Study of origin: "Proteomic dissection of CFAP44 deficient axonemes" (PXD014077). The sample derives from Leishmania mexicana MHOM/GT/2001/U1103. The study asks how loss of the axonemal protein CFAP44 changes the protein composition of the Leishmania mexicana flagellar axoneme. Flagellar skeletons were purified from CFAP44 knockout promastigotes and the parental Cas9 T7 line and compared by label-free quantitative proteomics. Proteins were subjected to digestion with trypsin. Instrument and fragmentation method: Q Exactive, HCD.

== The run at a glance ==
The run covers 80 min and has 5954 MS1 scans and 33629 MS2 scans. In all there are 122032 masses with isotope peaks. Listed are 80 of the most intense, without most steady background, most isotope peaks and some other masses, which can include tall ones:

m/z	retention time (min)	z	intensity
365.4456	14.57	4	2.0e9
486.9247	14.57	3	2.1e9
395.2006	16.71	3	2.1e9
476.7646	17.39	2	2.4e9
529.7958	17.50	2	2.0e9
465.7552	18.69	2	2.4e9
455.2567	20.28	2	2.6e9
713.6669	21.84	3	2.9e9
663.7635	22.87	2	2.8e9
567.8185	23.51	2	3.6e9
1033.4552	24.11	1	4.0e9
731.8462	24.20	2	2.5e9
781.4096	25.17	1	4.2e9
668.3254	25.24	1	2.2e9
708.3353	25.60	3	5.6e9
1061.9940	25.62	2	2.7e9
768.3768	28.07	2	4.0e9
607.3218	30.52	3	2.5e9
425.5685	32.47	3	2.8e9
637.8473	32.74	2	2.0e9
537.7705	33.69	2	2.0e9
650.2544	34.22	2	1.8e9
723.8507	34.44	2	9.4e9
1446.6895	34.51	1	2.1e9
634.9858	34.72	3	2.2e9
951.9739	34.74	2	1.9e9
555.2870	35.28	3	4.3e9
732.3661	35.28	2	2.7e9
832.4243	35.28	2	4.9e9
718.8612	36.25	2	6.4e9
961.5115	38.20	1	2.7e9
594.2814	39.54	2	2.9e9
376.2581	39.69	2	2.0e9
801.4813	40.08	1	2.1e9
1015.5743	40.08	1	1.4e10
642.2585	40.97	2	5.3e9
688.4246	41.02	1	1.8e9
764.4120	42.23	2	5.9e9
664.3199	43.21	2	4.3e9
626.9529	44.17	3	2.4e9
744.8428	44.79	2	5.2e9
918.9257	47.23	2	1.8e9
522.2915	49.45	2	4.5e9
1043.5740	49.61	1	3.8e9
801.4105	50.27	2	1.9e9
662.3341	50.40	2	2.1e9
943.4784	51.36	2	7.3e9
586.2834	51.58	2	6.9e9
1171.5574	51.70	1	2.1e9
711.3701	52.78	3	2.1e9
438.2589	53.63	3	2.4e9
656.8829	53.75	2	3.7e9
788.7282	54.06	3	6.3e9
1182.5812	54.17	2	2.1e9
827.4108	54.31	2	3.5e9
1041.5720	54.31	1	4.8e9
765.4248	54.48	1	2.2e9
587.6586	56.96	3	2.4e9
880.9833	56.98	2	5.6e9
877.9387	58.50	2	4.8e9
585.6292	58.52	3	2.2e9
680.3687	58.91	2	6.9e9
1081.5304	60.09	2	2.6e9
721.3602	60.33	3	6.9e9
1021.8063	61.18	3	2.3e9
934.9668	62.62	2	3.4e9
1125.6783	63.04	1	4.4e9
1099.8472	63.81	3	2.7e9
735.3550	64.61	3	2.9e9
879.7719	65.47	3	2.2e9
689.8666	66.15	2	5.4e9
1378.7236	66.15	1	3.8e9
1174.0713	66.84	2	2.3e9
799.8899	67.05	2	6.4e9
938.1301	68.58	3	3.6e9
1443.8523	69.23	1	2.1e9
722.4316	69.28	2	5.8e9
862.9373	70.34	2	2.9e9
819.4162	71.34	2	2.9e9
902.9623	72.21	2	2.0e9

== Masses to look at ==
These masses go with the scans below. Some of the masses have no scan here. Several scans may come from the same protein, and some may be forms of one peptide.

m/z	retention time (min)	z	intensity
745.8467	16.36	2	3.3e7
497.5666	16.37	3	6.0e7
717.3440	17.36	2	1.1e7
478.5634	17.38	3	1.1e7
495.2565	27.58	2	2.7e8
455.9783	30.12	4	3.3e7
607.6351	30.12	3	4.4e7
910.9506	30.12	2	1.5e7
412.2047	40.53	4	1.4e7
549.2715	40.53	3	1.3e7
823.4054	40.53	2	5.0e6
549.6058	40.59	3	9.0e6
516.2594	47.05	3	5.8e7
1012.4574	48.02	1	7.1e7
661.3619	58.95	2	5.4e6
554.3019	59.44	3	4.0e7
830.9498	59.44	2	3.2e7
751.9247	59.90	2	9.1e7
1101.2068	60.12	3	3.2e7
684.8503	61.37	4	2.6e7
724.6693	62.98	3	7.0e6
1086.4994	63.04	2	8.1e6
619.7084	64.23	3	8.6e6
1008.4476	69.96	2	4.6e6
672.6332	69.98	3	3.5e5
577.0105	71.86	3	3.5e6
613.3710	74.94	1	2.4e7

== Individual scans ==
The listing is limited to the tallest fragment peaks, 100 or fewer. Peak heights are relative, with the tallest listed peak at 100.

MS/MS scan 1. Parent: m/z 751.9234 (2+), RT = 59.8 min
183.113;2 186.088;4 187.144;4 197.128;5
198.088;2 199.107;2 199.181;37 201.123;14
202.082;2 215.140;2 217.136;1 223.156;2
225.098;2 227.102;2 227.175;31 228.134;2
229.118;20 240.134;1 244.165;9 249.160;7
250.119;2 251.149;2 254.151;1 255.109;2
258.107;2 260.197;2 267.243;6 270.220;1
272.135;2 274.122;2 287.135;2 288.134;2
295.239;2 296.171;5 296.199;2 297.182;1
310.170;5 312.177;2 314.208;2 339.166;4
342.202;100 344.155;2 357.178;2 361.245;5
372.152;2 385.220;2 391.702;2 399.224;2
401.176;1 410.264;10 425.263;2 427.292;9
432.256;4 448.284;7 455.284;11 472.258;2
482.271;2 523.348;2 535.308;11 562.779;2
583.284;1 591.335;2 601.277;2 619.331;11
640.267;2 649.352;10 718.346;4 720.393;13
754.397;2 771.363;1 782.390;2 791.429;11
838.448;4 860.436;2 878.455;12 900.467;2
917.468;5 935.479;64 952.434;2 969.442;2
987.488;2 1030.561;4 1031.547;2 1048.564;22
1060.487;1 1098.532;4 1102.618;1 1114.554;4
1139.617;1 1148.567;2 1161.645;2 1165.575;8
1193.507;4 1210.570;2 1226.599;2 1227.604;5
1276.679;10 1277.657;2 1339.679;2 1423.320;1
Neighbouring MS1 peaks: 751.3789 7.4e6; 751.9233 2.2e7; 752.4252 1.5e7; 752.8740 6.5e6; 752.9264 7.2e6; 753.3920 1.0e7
Ion assignments: 260.20 [y2], 361.25 [y3], 535.31 [y5], 649.35 [y6], 720.39 [y7], 791.43 [y8], 878.46 [y9], 935.48 [y10], 1048.56 [y11], 1161.65 [y12], 1276.68 [y13], 227.18 [b2], 342.20 [b3], 455.28 [b4], 917.47 [y10-H2O], 1030.56 [y11-H2O], 199.18 [a2], 314.21 [a3], 427.29 [a4], 186.09 [int AN], 187.14 [int TL-CO], 197.13 [int TL-H2O], 201.12 [int LD-CO], 202.08 [int NS], 215.14 [int TL], 229.12 [int LD], 287.14 [int GSAA], 344.16 [int SAAN], 399.22 [int DLLG]
First choice: LLDLLGSAANSSTLK - almost certain, 99%

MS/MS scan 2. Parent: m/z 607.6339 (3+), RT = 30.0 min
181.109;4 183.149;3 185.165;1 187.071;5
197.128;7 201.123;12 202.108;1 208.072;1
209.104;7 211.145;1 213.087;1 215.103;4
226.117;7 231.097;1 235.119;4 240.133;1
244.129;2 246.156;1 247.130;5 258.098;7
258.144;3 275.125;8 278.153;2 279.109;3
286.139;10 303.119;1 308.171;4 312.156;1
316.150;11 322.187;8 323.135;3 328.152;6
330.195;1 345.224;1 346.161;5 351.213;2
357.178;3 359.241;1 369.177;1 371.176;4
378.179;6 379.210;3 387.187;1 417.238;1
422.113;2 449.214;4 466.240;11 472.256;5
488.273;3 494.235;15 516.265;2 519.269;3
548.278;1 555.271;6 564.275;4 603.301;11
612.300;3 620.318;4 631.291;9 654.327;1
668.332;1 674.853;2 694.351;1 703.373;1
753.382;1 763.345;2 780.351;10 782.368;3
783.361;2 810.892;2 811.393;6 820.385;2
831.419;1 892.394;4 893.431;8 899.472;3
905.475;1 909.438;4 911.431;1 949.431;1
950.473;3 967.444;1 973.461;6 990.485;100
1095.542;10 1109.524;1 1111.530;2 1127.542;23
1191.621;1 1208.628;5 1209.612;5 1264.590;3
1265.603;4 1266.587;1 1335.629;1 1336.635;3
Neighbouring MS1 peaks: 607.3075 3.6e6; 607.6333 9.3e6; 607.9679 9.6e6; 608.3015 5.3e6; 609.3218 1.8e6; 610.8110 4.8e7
Ion assignments: 246.16 [y2], 359.24 [y3], 519.27 [y4], 620.32 [y5], 780.35 [y6], 893.43 [y7], 990.49 [y8], 1127.54 [y9], 564.28 [y9++], 1264.59 [y10], 1335.63 [y11], 753.38 [y13++], 810.89 [y14++], 201.12 [b2], 316.15 [b3], 387.19 [b4], 694.35 [b7], 973.46 [y8-NH3], 1109.52 [y9-H2O], 555.27 [y9-H2O++], 369.18 [b4-H2O], 181.11 [int AH-CO], 183.15 [int PL-CO], 187.07 [int DA], 209.10 [int AH], 211.15 [int PL], 215.10 [int VD], 235.12 [int HP], 247.13 [int HH-CO], 275.13 [int HH], 286.14 [int VDA], 308.17 [int VAH], 346.16 [int AHH], 357.18 [int DAVA], 371.18 [int PLC(cam)], 379.21 [int AVAH], 422.11 [int C(cam)TC(cam)], 1265.60 [y10 iso1]
First choice: TVDAVAHHPLC(cam)TC(cam)IAR - almost certain, 99%
Likely co-fragmented peptide: GDDKPVISVQYRGEEK (3+), giving 612.30 [b6], 909.44 [y7], 1095.54 [y9], 1208.63 [y10]

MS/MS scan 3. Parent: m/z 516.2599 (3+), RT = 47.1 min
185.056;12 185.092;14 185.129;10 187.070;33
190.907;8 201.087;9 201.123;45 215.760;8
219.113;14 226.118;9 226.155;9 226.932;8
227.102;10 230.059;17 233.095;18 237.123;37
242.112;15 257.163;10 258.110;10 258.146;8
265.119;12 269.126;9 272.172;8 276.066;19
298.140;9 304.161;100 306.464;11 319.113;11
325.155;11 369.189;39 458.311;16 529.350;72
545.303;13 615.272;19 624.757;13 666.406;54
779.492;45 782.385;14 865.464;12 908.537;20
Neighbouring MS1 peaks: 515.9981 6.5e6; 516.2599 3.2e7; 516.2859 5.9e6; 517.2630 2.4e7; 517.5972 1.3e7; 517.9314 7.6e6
Ion assignments: 458.31 [y4], 529.35 [y5], 666.41 [y6], 779.49 [y7], 908.54 [y8], 276.07 [b2]
First choice: C(cam)DVTYELHAAVLR - almost certain, 99%

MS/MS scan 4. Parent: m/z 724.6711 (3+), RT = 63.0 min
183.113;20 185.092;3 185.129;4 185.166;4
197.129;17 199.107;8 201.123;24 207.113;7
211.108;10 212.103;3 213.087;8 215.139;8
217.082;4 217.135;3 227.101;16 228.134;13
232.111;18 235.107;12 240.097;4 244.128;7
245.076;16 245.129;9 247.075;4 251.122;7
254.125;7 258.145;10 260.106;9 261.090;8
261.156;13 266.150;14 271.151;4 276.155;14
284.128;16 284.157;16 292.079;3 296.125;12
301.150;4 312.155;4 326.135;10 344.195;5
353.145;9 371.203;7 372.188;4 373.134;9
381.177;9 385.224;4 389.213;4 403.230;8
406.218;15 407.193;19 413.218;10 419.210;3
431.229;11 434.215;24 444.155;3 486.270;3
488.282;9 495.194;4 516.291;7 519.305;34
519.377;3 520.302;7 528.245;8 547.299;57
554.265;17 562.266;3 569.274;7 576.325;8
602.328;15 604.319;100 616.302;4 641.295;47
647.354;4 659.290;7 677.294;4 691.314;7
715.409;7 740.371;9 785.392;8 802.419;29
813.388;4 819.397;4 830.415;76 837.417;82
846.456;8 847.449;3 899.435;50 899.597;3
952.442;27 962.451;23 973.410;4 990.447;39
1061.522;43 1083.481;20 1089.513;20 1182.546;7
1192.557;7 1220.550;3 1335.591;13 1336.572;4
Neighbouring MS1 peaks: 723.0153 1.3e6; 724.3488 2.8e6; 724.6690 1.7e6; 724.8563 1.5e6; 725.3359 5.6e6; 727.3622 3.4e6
Ion assignments: 276.16 [y2], 407.19 [y3], 554.27 [y4], 641.30 [y5], 740.37 [y6], 837.42 [y7], 419.21 [y7++], 952.44 [y8], 1083.48 [y9], 1182.55 [y10], 271.15 [b2], 434.22 [b3], 547.30 [b4], 604.32 [b5], 830.42 [b7], 990.45 [b8], 1089.51 [b9], 1220.55 [b10], 1335.59 [b11], 258.15 [y2-H2O], 254.13 [b2-NH3], 813.39 [b7-NH3], 973.41 [b8-NH3], 659.29 [b11-H2O++], 406.22 [a3], 519.31 [a4], 576.33 [a5], 802.42 [a7], 962.45 [a8], 1061.52 [a9], 1192.56 [a10], 185.09 [int DP-CO], 197.13 [int PV], 199.11 [int PE-CO], 207.11 [int SF-CO], 213.09 [int DP], 227.10 [int PE], 232.11 [int C(cam)V-CO], 235.11 [int SF], 247.08 [int MD], 260.11 [int C(cam)V], 261.09 [int ME], 312.16 [int DPV], 431.23 [int YIGP], 444.16 [int GPEC(cam)], 495.19 [int SFME], 562.27 [int PVSFM], 691.31 [int PVSFME]
First choice: RNYIGPEC(cam)VMDPVSFMEK - almost certain, 99%
Likely co-fragmented peptide: EVDEQMLNVQNK (2+), giving 261.16 [y2], 389.21 [y3], 488.28 [y4], 602.33 [y5], 715.41 [y6]

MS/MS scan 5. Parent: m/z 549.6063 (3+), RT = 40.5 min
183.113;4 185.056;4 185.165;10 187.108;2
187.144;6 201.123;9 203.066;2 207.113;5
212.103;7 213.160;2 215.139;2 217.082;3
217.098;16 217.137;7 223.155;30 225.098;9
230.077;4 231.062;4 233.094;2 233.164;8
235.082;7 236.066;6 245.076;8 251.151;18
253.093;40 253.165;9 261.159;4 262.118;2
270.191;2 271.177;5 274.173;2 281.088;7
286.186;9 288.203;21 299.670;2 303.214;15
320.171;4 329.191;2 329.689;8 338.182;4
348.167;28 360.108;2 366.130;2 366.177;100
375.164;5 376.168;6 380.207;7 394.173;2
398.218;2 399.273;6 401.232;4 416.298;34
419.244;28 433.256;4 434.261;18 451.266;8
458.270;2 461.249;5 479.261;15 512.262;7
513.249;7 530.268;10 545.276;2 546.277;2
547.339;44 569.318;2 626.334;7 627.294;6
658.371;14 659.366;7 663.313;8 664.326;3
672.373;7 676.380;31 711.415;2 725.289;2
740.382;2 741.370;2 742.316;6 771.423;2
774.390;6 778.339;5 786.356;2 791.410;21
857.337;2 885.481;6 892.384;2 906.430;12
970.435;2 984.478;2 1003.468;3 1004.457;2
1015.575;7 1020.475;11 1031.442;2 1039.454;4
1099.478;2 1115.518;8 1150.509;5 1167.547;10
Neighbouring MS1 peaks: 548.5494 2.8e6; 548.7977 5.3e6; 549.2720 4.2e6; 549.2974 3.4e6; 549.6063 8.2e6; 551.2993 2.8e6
Ion assignments: 303.21 [y2], 416.30 [y3], 547.34 [y4], 274.17 [y4++], 676.38 [y5], 791.41 [y6], 906.43 [y7], 1020.48 [y8], 1167.55 [y9], 366.18 [b3], 479.26 [b4], 626.33 [b5], 970.44 [b8], 1099.48 [b9], 286.19 [y2-NH3], 399.27 [y3-NH3], 658.37 [y5-H2O], 329.69 [y5-H2O++], 774.39 [y6-NH3], 1150.51 [y9-NH3], 348.17 [b3-H2O], 461.25 [b4-H2O], 201.12 [a2], 338.18 [a3], 451.27 [a4], 203.07 [int DD-CO], 217.08 [int DE-CO], 223.16 [int HI-CO], 225.10 [int DH-CO], 230.08 [int ND], 231.06 [int DD], 233.16 [int IF-CO], 245.08 [int DE], 251.15 [int HI], 253.09 [int DH], 261.16 [int IF], 262.12 [int FN], 270.19 [int LR], 398.22 [int HIF], 401.23 [int MLR], 512.26 [int HIFN], 513.25 [int DHIF]
First choice: LDHIFNDDEMLRK at M+1 - almost certain, 99%

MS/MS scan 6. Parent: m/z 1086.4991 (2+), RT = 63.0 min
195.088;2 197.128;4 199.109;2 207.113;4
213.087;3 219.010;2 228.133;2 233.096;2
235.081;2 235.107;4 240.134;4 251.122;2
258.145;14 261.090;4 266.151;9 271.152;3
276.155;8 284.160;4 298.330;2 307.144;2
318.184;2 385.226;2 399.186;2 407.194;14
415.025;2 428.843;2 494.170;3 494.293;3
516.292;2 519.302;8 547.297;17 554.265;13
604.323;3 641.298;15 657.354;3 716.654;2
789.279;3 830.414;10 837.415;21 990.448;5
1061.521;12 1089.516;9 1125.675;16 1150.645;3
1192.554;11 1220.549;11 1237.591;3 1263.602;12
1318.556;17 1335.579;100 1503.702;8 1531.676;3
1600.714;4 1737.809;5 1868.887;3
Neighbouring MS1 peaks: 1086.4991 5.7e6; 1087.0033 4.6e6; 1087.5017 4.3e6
The same neutral mass as scan 4, in a different charge state and at about the same time. Recurring here: scan 4's b9, b10, b11, y2, y3, y4, y5 and y7.
Ion assignments: 276.16 [y2], 407.19 [y3], 554.27 [y4], 641.30 [y5], 837.42 [y7], 271.15 [b2], 547.30 [b4], 604.32 [b5], 830.41 [b7], 990.45 [b8], 1089.52 [b9], 1220.55 [b10], 1335.58 [b11], 1531.68 [b13], 258.15 [y2-H2O], 1318.56 [b11-NH3], 1600.71 [b14-H2O], 519.30 [a4], 1061.52 [a9], 1192.55 [a10], 1503.70 [a13], 197.13 [int PV], 207.11 [int SF-CO], 213.09 [int DP], 233.10 [int ME-CO], 235.11 [int SF], 261.09 [int ME], 266.15 [int PVS-H2O], 284.16 [int PVS], 399.19 [int DPVS]
First choice: RNYIGPEC(cam)VMDPVSFMEK - almost certain, 99%

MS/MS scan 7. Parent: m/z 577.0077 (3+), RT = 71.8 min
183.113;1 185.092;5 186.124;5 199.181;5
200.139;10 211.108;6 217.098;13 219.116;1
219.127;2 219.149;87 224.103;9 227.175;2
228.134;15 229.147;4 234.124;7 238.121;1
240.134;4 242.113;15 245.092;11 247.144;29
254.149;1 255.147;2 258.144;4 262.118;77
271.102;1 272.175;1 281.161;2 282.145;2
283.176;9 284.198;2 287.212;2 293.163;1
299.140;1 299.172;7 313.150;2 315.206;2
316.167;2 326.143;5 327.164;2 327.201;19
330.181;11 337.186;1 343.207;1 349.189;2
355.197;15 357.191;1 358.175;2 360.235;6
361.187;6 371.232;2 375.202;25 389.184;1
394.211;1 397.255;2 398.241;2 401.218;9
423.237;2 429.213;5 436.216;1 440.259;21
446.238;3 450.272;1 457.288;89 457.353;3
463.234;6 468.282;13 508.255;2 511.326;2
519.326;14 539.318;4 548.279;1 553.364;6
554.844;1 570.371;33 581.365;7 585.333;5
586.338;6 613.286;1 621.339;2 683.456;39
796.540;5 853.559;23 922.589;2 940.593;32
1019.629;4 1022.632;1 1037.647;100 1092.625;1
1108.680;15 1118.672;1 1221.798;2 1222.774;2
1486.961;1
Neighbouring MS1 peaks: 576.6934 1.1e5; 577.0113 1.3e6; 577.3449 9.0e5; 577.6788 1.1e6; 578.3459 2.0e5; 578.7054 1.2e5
Ion assignments: 360.24 [y3], 457.29 [y4], 229.15 [y4++], 570.37 [y5], 683.46 [y6], 796.54 [y7], 853.56 [y8], 940.59 [y9], 1037.65 [y10], 519.33 [y10++], 1108.68 [y11], 554.84 [y11++], 247.14 [b2], 394.21 [b3], 508.26 [b4], 621.34 [b5], 343.21 [y3-NH3], 440.26 [y4-NH3], 922.59 [y9-H2O], 1019.63 [y10-H2O], 219.15 [a2], 185.09 [int PS], 186.12 [int GK], 199.18 [int LL-CO], 200.14 [int NL-CO], 224.10 [int PSG-H2O], 227.18 [int LL], 228.13 [int NL], 234.12 [int FN-CO], 240.13 [int SGL-H2O], 242.11 [int PSG], 258.14 [int SGL], 262.12 [int FN], 283.18 [int PGK], 284.20 [int GLL], 299.17 [int NLA], 313.15 [int APSG], 355.20 [int PSGL], 361.19 [int VFN], 375.20 [int FNL], 446.24 [int FNLA], 468.28 [int PSGLL], 581.37 [int PSGLLL]
First choice: FVFNLAPSGLLLPGKR - highly likely, 90%

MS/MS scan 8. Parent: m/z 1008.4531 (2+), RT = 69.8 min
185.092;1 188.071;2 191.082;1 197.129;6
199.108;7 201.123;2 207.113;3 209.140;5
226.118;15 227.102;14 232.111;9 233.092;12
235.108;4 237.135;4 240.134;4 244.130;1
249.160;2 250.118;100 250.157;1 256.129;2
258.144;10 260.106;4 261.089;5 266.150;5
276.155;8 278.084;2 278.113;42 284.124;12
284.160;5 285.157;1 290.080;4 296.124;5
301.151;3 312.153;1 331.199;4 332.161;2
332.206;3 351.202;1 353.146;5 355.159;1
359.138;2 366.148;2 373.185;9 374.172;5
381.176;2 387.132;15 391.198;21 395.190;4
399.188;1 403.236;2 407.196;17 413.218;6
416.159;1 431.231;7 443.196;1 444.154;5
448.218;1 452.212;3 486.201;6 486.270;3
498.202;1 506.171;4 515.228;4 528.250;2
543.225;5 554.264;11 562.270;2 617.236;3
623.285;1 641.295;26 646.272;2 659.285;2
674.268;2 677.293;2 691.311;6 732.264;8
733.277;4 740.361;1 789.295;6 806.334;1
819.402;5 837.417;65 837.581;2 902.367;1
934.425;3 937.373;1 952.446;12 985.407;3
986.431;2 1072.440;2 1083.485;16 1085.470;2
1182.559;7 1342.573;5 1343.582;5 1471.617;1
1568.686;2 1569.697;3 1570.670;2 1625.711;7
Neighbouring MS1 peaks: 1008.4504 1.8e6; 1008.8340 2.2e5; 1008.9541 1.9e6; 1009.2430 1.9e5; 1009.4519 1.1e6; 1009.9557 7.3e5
Against scan 6, the neutral mass is about 156.09 Da lighter. Recurring here: that scan's y2, y3, y4, y5 and y7. Shifted by that mass: that scan's b4 to 391.20 (b3 here).
Ion assignments: 276.16 [y2], 407.20 [y3], 554.26 [y4], 641.30 [y5], 740.36 [y6], 837.42 [y7], 952.45 [y8], 1083.49 [y9], 1182.56 [y10], 1342.57 [y11], 1471.62 [y12], 1568.69 [y13], 1625.71 [y14], 278.11 [b2], 391.20 [b3], 448.22 [b4], 258.14 [y2-H2O], 623.29 [y5-H2O], 819.40 [y7-H2O], 934.43 [y8-H2O], 260.11 [b2-H2O], 261.09 [b2-NH3], 373.19 [b3-H2O], 374.17 [b3-NH3], 528.25 [b5-NH3], 250.12 [a2], 197.13 [int PV], 199.11 [int PE-CO], 207.11 [int SF-CO], 227.10 [int PE], 235.11 [int SF], 266.15 [int PVS-H2O], 284.12 [int GPE], 284.16 [int PVS], 290.08 [int EC(cam)], 312.15 [int DPV], 366.15 [int SFM], 387.13 [int PEC(cam)], 399.19 [int DPVS], 431.23 [int YIGP], 443.20 [int VMDP], 444.15 [int GPEC(cam)], 486.20 [int PEC(cam)V], 506.17 [int C(cam)VMD], 562.27 [int PVSFM], 691.31 [int PVSFME], 732.26 [int PEC(cam)VMD], 1343.58 [y11 iso1]
First choice: NYIGPEC(cam)VMDPVSFMEK - almost certain, 99%

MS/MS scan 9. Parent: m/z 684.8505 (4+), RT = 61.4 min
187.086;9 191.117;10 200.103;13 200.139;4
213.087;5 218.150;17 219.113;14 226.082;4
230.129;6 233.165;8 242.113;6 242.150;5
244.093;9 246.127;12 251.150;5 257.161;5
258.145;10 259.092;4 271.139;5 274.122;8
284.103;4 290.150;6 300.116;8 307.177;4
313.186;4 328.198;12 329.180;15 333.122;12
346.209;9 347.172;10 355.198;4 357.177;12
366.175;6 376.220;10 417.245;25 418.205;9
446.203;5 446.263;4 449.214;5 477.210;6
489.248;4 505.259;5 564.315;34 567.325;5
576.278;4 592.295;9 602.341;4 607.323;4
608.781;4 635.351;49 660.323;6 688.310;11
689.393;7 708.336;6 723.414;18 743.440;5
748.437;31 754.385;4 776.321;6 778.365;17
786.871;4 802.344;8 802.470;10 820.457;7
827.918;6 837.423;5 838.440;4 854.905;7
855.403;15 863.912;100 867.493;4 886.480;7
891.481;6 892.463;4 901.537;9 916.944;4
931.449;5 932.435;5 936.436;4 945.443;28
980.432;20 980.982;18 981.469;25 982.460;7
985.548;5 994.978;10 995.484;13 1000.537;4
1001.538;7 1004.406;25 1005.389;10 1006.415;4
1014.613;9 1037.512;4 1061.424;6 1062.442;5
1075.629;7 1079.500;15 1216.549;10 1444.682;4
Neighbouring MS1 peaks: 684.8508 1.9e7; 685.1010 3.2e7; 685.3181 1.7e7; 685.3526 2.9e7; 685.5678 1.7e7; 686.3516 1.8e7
Ion assignments: 218.15 [y2], 346.21 [y3], 417.25 [y4], 564.32 [y5], 635.35 [y6], 748.44 [y7], 274.12 [b2], 688.31 [b5], 802.34 [b6], 1004.41 [b8], 1061.42 [b9], 708.34 [b12++], 863.91 [b15++], 576.28 [b15+++], 945.44 [b16++], 994.98 [b17++], 200.14 [y2-H2O], 328.20 [y3-H2O], 329.18 [y3-NH3], 854.91 [b15-H2O++], 855.40 [b15-NH3++], 936.44 [b16-H2O++], 246.13 [a2], 191.12 [int AF-CO], 200.10 [int AQ], 213.09 [int PD], 219.11 [int AF], 226.08 [int EN-H2O], 244.09 [int EN], 259.09 [int EE], 271.14 [int AQA], 290.15 [int AFA], 347.17 [int FAQ], 418.21 [int AFAQ], 995.48 [b17++ iso1]
First choice: LC(cam)REENSDGVVRVPDYVIAFAQAK - almost certain, 99%
Likely co-fragmented peptide: TAC(cam)LSNEEFIQDLHVSDWSETQK (4+), giving 333.12 [b3], 376.22 [y3], 446.20 [b4], 505.26 [y4], 592.30 [y5], 776.32 [b7], 980.43 [y8], 1079.50 [y9]

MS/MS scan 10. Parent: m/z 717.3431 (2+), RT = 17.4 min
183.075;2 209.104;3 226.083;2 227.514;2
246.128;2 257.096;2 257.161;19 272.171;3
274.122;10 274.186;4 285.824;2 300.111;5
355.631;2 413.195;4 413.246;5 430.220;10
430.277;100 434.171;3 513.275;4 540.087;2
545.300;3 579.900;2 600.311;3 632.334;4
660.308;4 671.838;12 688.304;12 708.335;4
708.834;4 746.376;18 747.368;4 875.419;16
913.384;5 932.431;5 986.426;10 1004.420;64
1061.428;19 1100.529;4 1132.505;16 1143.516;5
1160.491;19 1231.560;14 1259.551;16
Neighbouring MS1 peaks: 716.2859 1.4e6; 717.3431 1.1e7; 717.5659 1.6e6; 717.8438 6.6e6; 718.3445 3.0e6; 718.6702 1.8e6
Compared with scan 9, this peptide measures about 1302.70 Da lighter. Recurring here: that scan's b2, b5, b8 and b9.
Ion assignments: 274.19 [y2], 430.28 [y4], 545.30 [y5], 632.33 [y6], 746.38 [y7], 875.42 [y8], 274.12 [b2], 430.22 [b3], 688.30 [b5], 1004.42 [b8], 1061.43 [b9], 1160.49 [b10], 1259.55 [b11], 257.16 [y2-NH3], 413.25 [y4-NH3], 413.20 [b3-NH3], 246.13 [a2], 660.31 [a5], 1132.51 [a10], 708.34 [precursor-H2O++], 708.83 [precursor-NH3++]
First choice: LC(cam)REENSDGVVR - almost certain, 99%

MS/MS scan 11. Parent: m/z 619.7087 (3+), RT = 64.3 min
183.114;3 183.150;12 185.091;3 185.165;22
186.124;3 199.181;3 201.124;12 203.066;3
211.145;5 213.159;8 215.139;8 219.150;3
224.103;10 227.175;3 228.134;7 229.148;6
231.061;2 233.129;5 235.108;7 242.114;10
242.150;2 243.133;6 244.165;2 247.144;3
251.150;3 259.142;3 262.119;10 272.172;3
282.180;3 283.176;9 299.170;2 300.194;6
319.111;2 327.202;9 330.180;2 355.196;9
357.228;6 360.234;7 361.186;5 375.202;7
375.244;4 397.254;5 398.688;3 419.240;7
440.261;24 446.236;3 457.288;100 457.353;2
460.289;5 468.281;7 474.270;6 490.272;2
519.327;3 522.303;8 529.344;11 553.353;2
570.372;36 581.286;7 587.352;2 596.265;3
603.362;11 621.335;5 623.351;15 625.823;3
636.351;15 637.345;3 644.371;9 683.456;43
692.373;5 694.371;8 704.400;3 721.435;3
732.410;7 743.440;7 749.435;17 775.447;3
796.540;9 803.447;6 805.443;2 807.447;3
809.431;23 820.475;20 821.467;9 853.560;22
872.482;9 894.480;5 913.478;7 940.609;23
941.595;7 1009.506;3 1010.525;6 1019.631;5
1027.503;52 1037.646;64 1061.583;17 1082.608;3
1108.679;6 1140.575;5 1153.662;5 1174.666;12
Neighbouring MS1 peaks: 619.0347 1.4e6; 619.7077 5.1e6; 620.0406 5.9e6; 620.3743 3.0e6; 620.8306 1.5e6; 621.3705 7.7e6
Against scan 7, this peptide measures about 128.10 Da heavier. Recurring here: scan 7's y4++, y5, y6, y7, y8, y10, y10++ and y11. Shifted by that mass: that scan's b2 to 375.24 (b3 here), b3 to 522.30 (b4 here), b4 to 636.35 (b5 here), b5 to 749.44 (b6 here).
Ion assignments: 360.23 [y3], 457.29 [y4], 229.15 [y4++], 570.37 [y5], 683.46 [y6], 796.54 [y7], 853.56 [y8], 1037.65 [y10], 519.33 [y10++], 1108.68 [y11], 375.24 [b3], 522.30 [b4], 636.35 [b5], 749.44 [b6], 820.48 [b7], 1061.58 [b10], 1174.67 [b11], 644.37 [b12++], 440.26 [y4-NH3], 553.35 [y5-NH3], 1019.63 [y10-H2O], 259.14 [b2-NH3], 357.23 [b3-H2O], 732.41 [b6-NH3], 803.45 [b7-NH3], 721.44 [a6], 183.15 [int LP-CO], 185.09 [int PS], 186.12 [int GK], 199.18 [int LL-CO], 211.15 [int LP], 219.15 [int FV-CO], 224.10 [int PSG-H2O], 227.18 [int LL], 228.13 [int NL], 242.11 [int PSG], 247.14 [int FV], 262.12 [int FN], 282.18 [int LAP], 283.18 [int PGK], 299.17 [int NLA], 355.20 [int PSGL], 361.19 [int VFN], 375.20 [int FNL], 468.28 [int PSGLL], 474.27 [int VFNL]
First choice: KFVFNLAPSGLLLPGKR - almost certain, 99%

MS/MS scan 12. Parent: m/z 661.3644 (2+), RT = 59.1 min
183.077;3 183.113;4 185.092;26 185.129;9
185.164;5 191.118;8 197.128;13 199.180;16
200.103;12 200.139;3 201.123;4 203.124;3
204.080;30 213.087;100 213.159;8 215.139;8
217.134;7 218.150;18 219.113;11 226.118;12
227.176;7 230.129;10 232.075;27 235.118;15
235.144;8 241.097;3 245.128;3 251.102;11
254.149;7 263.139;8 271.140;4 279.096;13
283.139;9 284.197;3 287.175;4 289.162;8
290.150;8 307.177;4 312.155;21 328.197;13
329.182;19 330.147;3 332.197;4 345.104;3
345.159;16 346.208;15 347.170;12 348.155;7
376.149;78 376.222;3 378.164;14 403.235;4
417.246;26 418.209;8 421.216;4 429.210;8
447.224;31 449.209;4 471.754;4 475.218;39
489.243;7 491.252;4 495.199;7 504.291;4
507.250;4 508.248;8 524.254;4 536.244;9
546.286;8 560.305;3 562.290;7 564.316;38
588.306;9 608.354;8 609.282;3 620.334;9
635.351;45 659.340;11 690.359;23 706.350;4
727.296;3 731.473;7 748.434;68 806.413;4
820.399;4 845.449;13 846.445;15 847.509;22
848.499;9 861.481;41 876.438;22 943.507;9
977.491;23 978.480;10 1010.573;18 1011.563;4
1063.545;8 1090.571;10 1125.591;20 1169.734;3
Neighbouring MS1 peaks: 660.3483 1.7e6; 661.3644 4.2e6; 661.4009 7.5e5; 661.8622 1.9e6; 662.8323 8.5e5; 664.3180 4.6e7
Against scan 9, this peptide measures about 1414.66 Da lighter. The peaks in common include that scan's y2, y3, y4, y5, y6 and y7.
Ion assignments: 218.15 [y2], 346.21 [y3], 417.25 [y4], 564.32 [y5], 635.35 [y6], 748.43 [y7], 847.51 [y8], 1010.57 [y9], 1125.59 [y10], 197.13 [b2], 312.16 [b3], 475.22 [b4], 200.14 [y2-H2O], 201.12 [y2-NH3], 328.20 [y3-H2O], 329.18 [y3-NH3], 447.22 [a4], 271.14 [int AQA], 284.20 [int VIA], 290.15 [int AFA], 332.20 [int IAF], 347.17 [int FAQ], 376.15 [int PDY], 376.22 [int YVI], 378.16 [int DYV], 403.24 [int IAFA], 418.21 [int AFAQ], 491.25 [int DYVI], 588.31 [int PDYVI], 659.34 [int PDYVIA]
First choice: VPDYVIAFAQAK - almost certain, 99%

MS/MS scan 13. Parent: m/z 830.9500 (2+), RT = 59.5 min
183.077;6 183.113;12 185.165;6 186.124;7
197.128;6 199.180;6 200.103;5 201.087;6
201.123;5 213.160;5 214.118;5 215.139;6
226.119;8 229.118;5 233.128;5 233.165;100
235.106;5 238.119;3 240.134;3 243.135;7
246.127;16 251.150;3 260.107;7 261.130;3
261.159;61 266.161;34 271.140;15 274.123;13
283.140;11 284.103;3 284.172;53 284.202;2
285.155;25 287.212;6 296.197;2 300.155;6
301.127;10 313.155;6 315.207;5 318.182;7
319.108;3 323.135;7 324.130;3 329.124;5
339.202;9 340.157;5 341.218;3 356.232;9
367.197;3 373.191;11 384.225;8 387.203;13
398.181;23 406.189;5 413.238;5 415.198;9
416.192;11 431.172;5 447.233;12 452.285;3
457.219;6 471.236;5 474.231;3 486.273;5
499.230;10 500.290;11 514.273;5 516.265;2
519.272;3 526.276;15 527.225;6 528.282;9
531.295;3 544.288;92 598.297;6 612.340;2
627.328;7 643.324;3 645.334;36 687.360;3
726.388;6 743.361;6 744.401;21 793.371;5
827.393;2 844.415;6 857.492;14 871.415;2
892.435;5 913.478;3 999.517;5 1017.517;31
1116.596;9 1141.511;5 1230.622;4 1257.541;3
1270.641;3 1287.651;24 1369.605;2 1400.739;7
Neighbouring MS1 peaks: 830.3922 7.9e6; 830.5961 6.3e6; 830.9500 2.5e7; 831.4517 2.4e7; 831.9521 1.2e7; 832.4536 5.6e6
Ion assignments: 284.17 [y2], 447.23 [y3], 544.29 [y4], 645.33 [y5], 744.40 [y6], 857.49 [y7], 1017.52 [y8], 1116.60 [y9], 1230.62 [y10], 1287.65 [y11], 1400.74 [y12], 261.16 [b2], 266.16 [y2-H2O], 526.28 [y4-H2O], 627.33 [y5-H2O], 726.39 [y6-H2O], 356.23 [b3-H2O], 528.28 [b5-NH3], 233.17 [a2], 183.11 [int VT-H2O], 185.17 [int IV-CO], 186.12 [int NV-CO], 201.12 [int VT], 213.16 [int IV], 214.12 [int NV], 246.13 [int C(cam)I-CO], 260.11 [int VC(cam)], 271.14 [int GNV], 274.12 [int C(cam)I], 285.16 [int IGN], 301.13 [int YH], 318.18 [int FIG], 373.19 [int VC(cam)I], 384.23 [int IGNV], 398.18 [int PYH], 431.17 [int GNVC(cam)], 499.23 [int TPYH]
First choice: LFIGNVC(cam)IVTPYHK - almost certain, 99%

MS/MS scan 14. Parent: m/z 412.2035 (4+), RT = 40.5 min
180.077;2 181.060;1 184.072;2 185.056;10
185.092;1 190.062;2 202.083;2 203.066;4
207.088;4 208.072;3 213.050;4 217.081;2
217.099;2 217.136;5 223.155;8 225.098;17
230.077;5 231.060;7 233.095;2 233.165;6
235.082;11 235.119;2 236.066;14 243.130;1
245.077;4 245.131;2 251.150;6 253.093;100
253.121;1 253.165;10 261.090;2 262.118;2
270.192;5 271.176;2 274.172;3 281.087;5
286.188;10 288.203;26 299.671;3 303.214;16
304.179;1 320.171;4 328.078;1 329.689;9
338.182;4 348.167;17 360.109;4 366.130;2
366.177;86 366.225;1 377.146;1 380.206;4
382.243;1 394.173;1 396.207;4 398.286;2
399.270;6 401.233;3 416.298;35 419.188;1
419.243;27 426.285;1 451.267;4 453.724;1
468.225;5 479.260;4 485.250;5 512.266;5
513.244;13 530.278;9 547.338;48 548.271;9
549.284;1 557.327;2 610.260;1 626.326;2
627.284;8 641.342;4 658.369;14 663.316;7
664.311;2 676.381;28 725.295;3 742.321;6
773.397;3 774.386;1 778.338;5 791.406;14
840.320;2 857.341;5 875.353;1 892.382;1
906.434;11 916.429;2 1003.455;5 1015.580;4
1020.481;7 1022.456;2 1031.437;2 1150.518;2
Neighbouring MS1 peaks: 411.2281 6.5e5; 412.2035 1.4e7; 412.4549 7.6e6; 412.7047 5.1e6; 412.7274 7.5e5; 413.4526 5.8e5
Ion assignments: 303.21 [y2], 416.30 [y3], 547.34 [y4], 274.17 [y4++], 676.38 [y5], 791.41 [y6], 396.21 [y6++], 906.43 [y7], 453.72 [y7++], 1020.48 [y8], 366.18 [b3], 479.26 [b4], 626.33 [b5], 286.19 [y2-NH3], 398.29 [y3-H2O], 399.27 [y3-NH3], 658.37 [y5-H2O], 329.69 [y5-H2O++], 773.40 [y6-H2O], 774.39 [y6-NH3], 1003.46 [y8-NH3], 1150.52 [y9-NH3], 348.17 [b3-H2O], 338.18 [a3], 451.27 [a4], 202.08 [int ND-CO], 203.07 [int DD-CO], 217.08 [int DE-CO], 217.14 [int ML-CO], 223.16 [int HI-CO], 225.10 [int DH-CO], 230.08 [int ND], 231.06 [int DD], 233.10 [int EM-CO], 245.08 [int DE], 245.13 [int ML], 251.15 [int HI], 253.09 [int DH], 261.09 [int EM], 262.12 [int FN], 270.19 [int LR], 377.15 [int FND], 401.23 [int MLR], 513.24 [int DHIF], 530.28 [int EMLR]
First choice: LDHIFNDDEMLRK - highly likely, 90%

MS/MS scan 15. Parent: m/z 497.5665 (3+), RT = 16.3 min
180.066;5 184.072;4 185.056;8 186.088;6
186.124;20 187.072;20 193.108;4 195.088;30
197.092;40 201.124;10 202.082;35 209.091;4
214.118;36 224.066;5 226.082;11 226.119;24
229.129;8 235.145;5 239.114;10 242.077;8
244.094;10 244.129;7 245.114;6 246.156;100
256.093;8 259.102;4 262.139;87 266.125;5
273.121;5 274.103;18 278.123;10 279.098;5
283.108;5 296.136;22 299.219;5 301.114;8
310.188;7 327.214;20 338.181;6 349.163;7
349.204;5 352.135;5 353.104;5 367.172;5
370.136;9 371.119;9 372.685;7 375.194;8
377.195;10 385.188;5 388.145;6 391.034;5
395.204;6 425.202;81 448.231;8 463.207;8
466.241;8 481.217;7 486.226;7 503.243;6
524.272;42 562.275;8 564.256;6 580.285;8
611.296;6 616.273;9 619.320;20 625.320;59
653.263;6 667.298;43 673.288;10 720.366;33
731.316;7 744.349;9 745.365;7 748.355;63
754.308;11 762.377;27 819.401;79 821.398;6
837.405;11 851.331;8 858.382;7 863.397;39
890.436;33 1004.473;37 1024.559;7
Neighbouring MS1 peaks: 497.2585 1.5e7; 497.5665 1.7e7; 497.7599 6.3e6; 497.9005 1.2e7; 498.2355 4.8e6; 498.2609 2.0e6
Ion assignments: 262.14 [y2], 425.20 [y3], 524.27 [y4], 625.32 [y5], 762.38 [y6], 819.40 [y7], 890.44 [y8], 1004.47 [y9], 214.12 [b2], 244.13 [y2-H2O], 245.11 [y2-NH3], 372.69 [y6-H2O++], 197.09 [b2-NH3], 186.12 [a2], 256.09 [int SGE-H2O], 259.10 [int NSG], 266.13 [int AGH], 274.10 [int SGE], 278.12 [int GHT-H2O], 296.14 [int GHT], 301.11 [int GEN], 338.18 [int HTV], 367.17 [int AGHT], 388.15 [int NSGE], 395.20 [int GHTV]
First choice: VNSGENAGHTVYDK - almost certain, 99%

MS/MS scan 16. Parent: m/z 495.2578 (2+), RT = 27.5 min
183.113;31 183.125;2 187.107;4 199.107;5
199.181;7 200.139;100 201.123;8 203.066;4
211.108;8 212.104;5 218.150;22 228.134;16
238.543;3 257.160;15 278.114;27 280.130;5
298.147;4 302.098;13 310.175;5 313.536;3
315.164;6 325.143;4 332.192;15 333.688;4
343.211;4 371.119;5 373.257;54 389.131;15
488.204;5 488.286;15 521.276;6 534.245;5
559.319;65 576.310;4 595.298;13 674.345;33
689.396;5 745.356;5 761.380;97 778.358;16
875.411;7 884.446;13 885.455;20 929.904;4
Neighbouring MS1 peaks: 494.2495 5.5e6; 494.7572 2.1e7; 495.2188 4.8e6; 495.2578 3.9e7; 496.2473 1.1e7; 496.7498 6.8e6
Ion assignments: 373.26 [y3], 488.29 [y4], 559.32 [y5], 674.35 [y6], 761.38 [y7], 228.13 [b2], 315.16 [b3], 257.16 [y2-NH3], 211.11 [b2-NH3], 200.14 [a2], 183.11 [int LS-H2O], 201.12 [int LS], 203.07 [int SD], 302.10 [int DAD], 389.13 [int SDAD]
First choice: NLSDADVVR at M+1 - almost certain, 99%

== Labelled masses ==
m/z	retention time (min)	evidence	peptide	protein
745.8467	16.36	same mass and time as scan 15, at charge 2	VNSGENAGHTVYDK	Adenylosuccinate synthetase (E9APE3)
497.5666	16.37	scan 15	VNSGENAGHTVYDK	Adenylosuccinate synthetase (E9APE3)
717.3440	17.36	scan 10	LC(cam)REENSDGVVR	Adenylosuccinate synthetase (E9APE3)
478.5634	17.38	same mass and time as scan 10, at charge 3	LC(cam)REENSDGVVR	Adenylosuccinate synthetase (E9APE3)
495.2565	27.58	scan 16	NLSDADVVR at M+1	Adenylosuccinate synthetase (E9APE3)
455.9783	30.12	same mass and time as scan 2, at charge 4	TVDAVAHHPLC(cam)TC(cam)IAR	Adenylosuccinate synthetase (E9APE3)
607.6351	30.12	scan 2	TVDAVAHHPLC(cam)TC(cam)IAR	Adenylosuccinate synthetase (E9APE3)
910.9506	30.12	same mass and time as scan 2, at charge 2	TVDAVAHHPLC(cam)TC(cam)IAR	Adenylosuccinate synthetase (E9APE3)
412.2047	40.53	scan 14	LDHIFNDDEMLRK	Adenylosuccinate synthetase (E9APE3)
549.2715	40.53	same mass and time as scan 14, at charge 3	LDHIFNDDEMLRK	Adenylosuccinate synthetase (E9APE3)
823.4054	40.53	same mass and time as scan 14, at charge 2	LDHIFNDDEMLRK	Adenylosuccinate synthetase (E9APE3)
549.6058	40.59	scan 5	LDHIFNDDEMLRK at M+1	Adenylosuccinate synthetase (E9APE3)
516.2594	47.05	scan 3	C(cam)DVTYELHAAVLR	Adenylosuccinate synthetase (E9APE3)
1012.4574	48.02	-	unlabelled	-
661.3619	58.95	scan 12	VPDYVIAFAQAK	Adenylosuccinate synthetase (E9APE3)
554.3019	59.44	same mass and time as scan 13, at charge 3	LFIGNVC(cam)IVTPYHK	Adenylosuccinate synthetase (E9APE3)
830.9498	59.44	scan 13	LFIGNVC(cam)IVTPYHK	Adenylosuccinate synthetase (E9APE3)
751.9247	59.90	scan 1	LLDLLGSAANSSTLK	Adenylosuccinate synthetase (E9APE3)
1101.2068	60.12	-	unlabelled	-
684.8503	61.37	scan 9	LC(cam)REENSDGVVRVPDYVIAFAQAK	Adenylosuccinate synthetase (E9APE3)
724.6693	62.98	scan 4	RNYIGPEC(cam)VMDPVSFMEK	Adenylosuccinate synthetase (E9APE3)
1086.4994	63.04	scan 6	RNYIGPEC(cam)VMDPVSFMEK	Adenylosuccinate synthetase (E9APE3)
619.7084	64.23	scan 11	KFVFNLAPSGLLLPGKR	Adenylosuccinate synthetase (E9APE3)
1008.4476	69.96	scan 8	NYIGPEC(cam)VMDPVSFMEK	Adenylosuccinate synthetase (E9APE3)
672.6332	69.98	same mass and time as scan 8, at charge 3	NYIGPEC(cam)VMDPVSFMEK	Adenylosuccinate synthetase (E9APE3)
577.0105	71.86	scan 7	FVFNLAPSGLLLPGKR	Adenylosuccinate synthetase (E9APE3)
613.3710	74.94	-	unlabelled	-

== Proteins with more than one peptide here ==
- Scans 1, 2, 3, 4, 5, 6, 7, 8, 9, 10, 11, 12, 13, 14, 15 and 16: 14 peptides of Adenylosuccinate synthetase (LMXM_13_1190, E9APE3). These scans cover residues 189-218, 222-255, 271-299, 316-328, 345-377 and 401-413 of its 712 residues.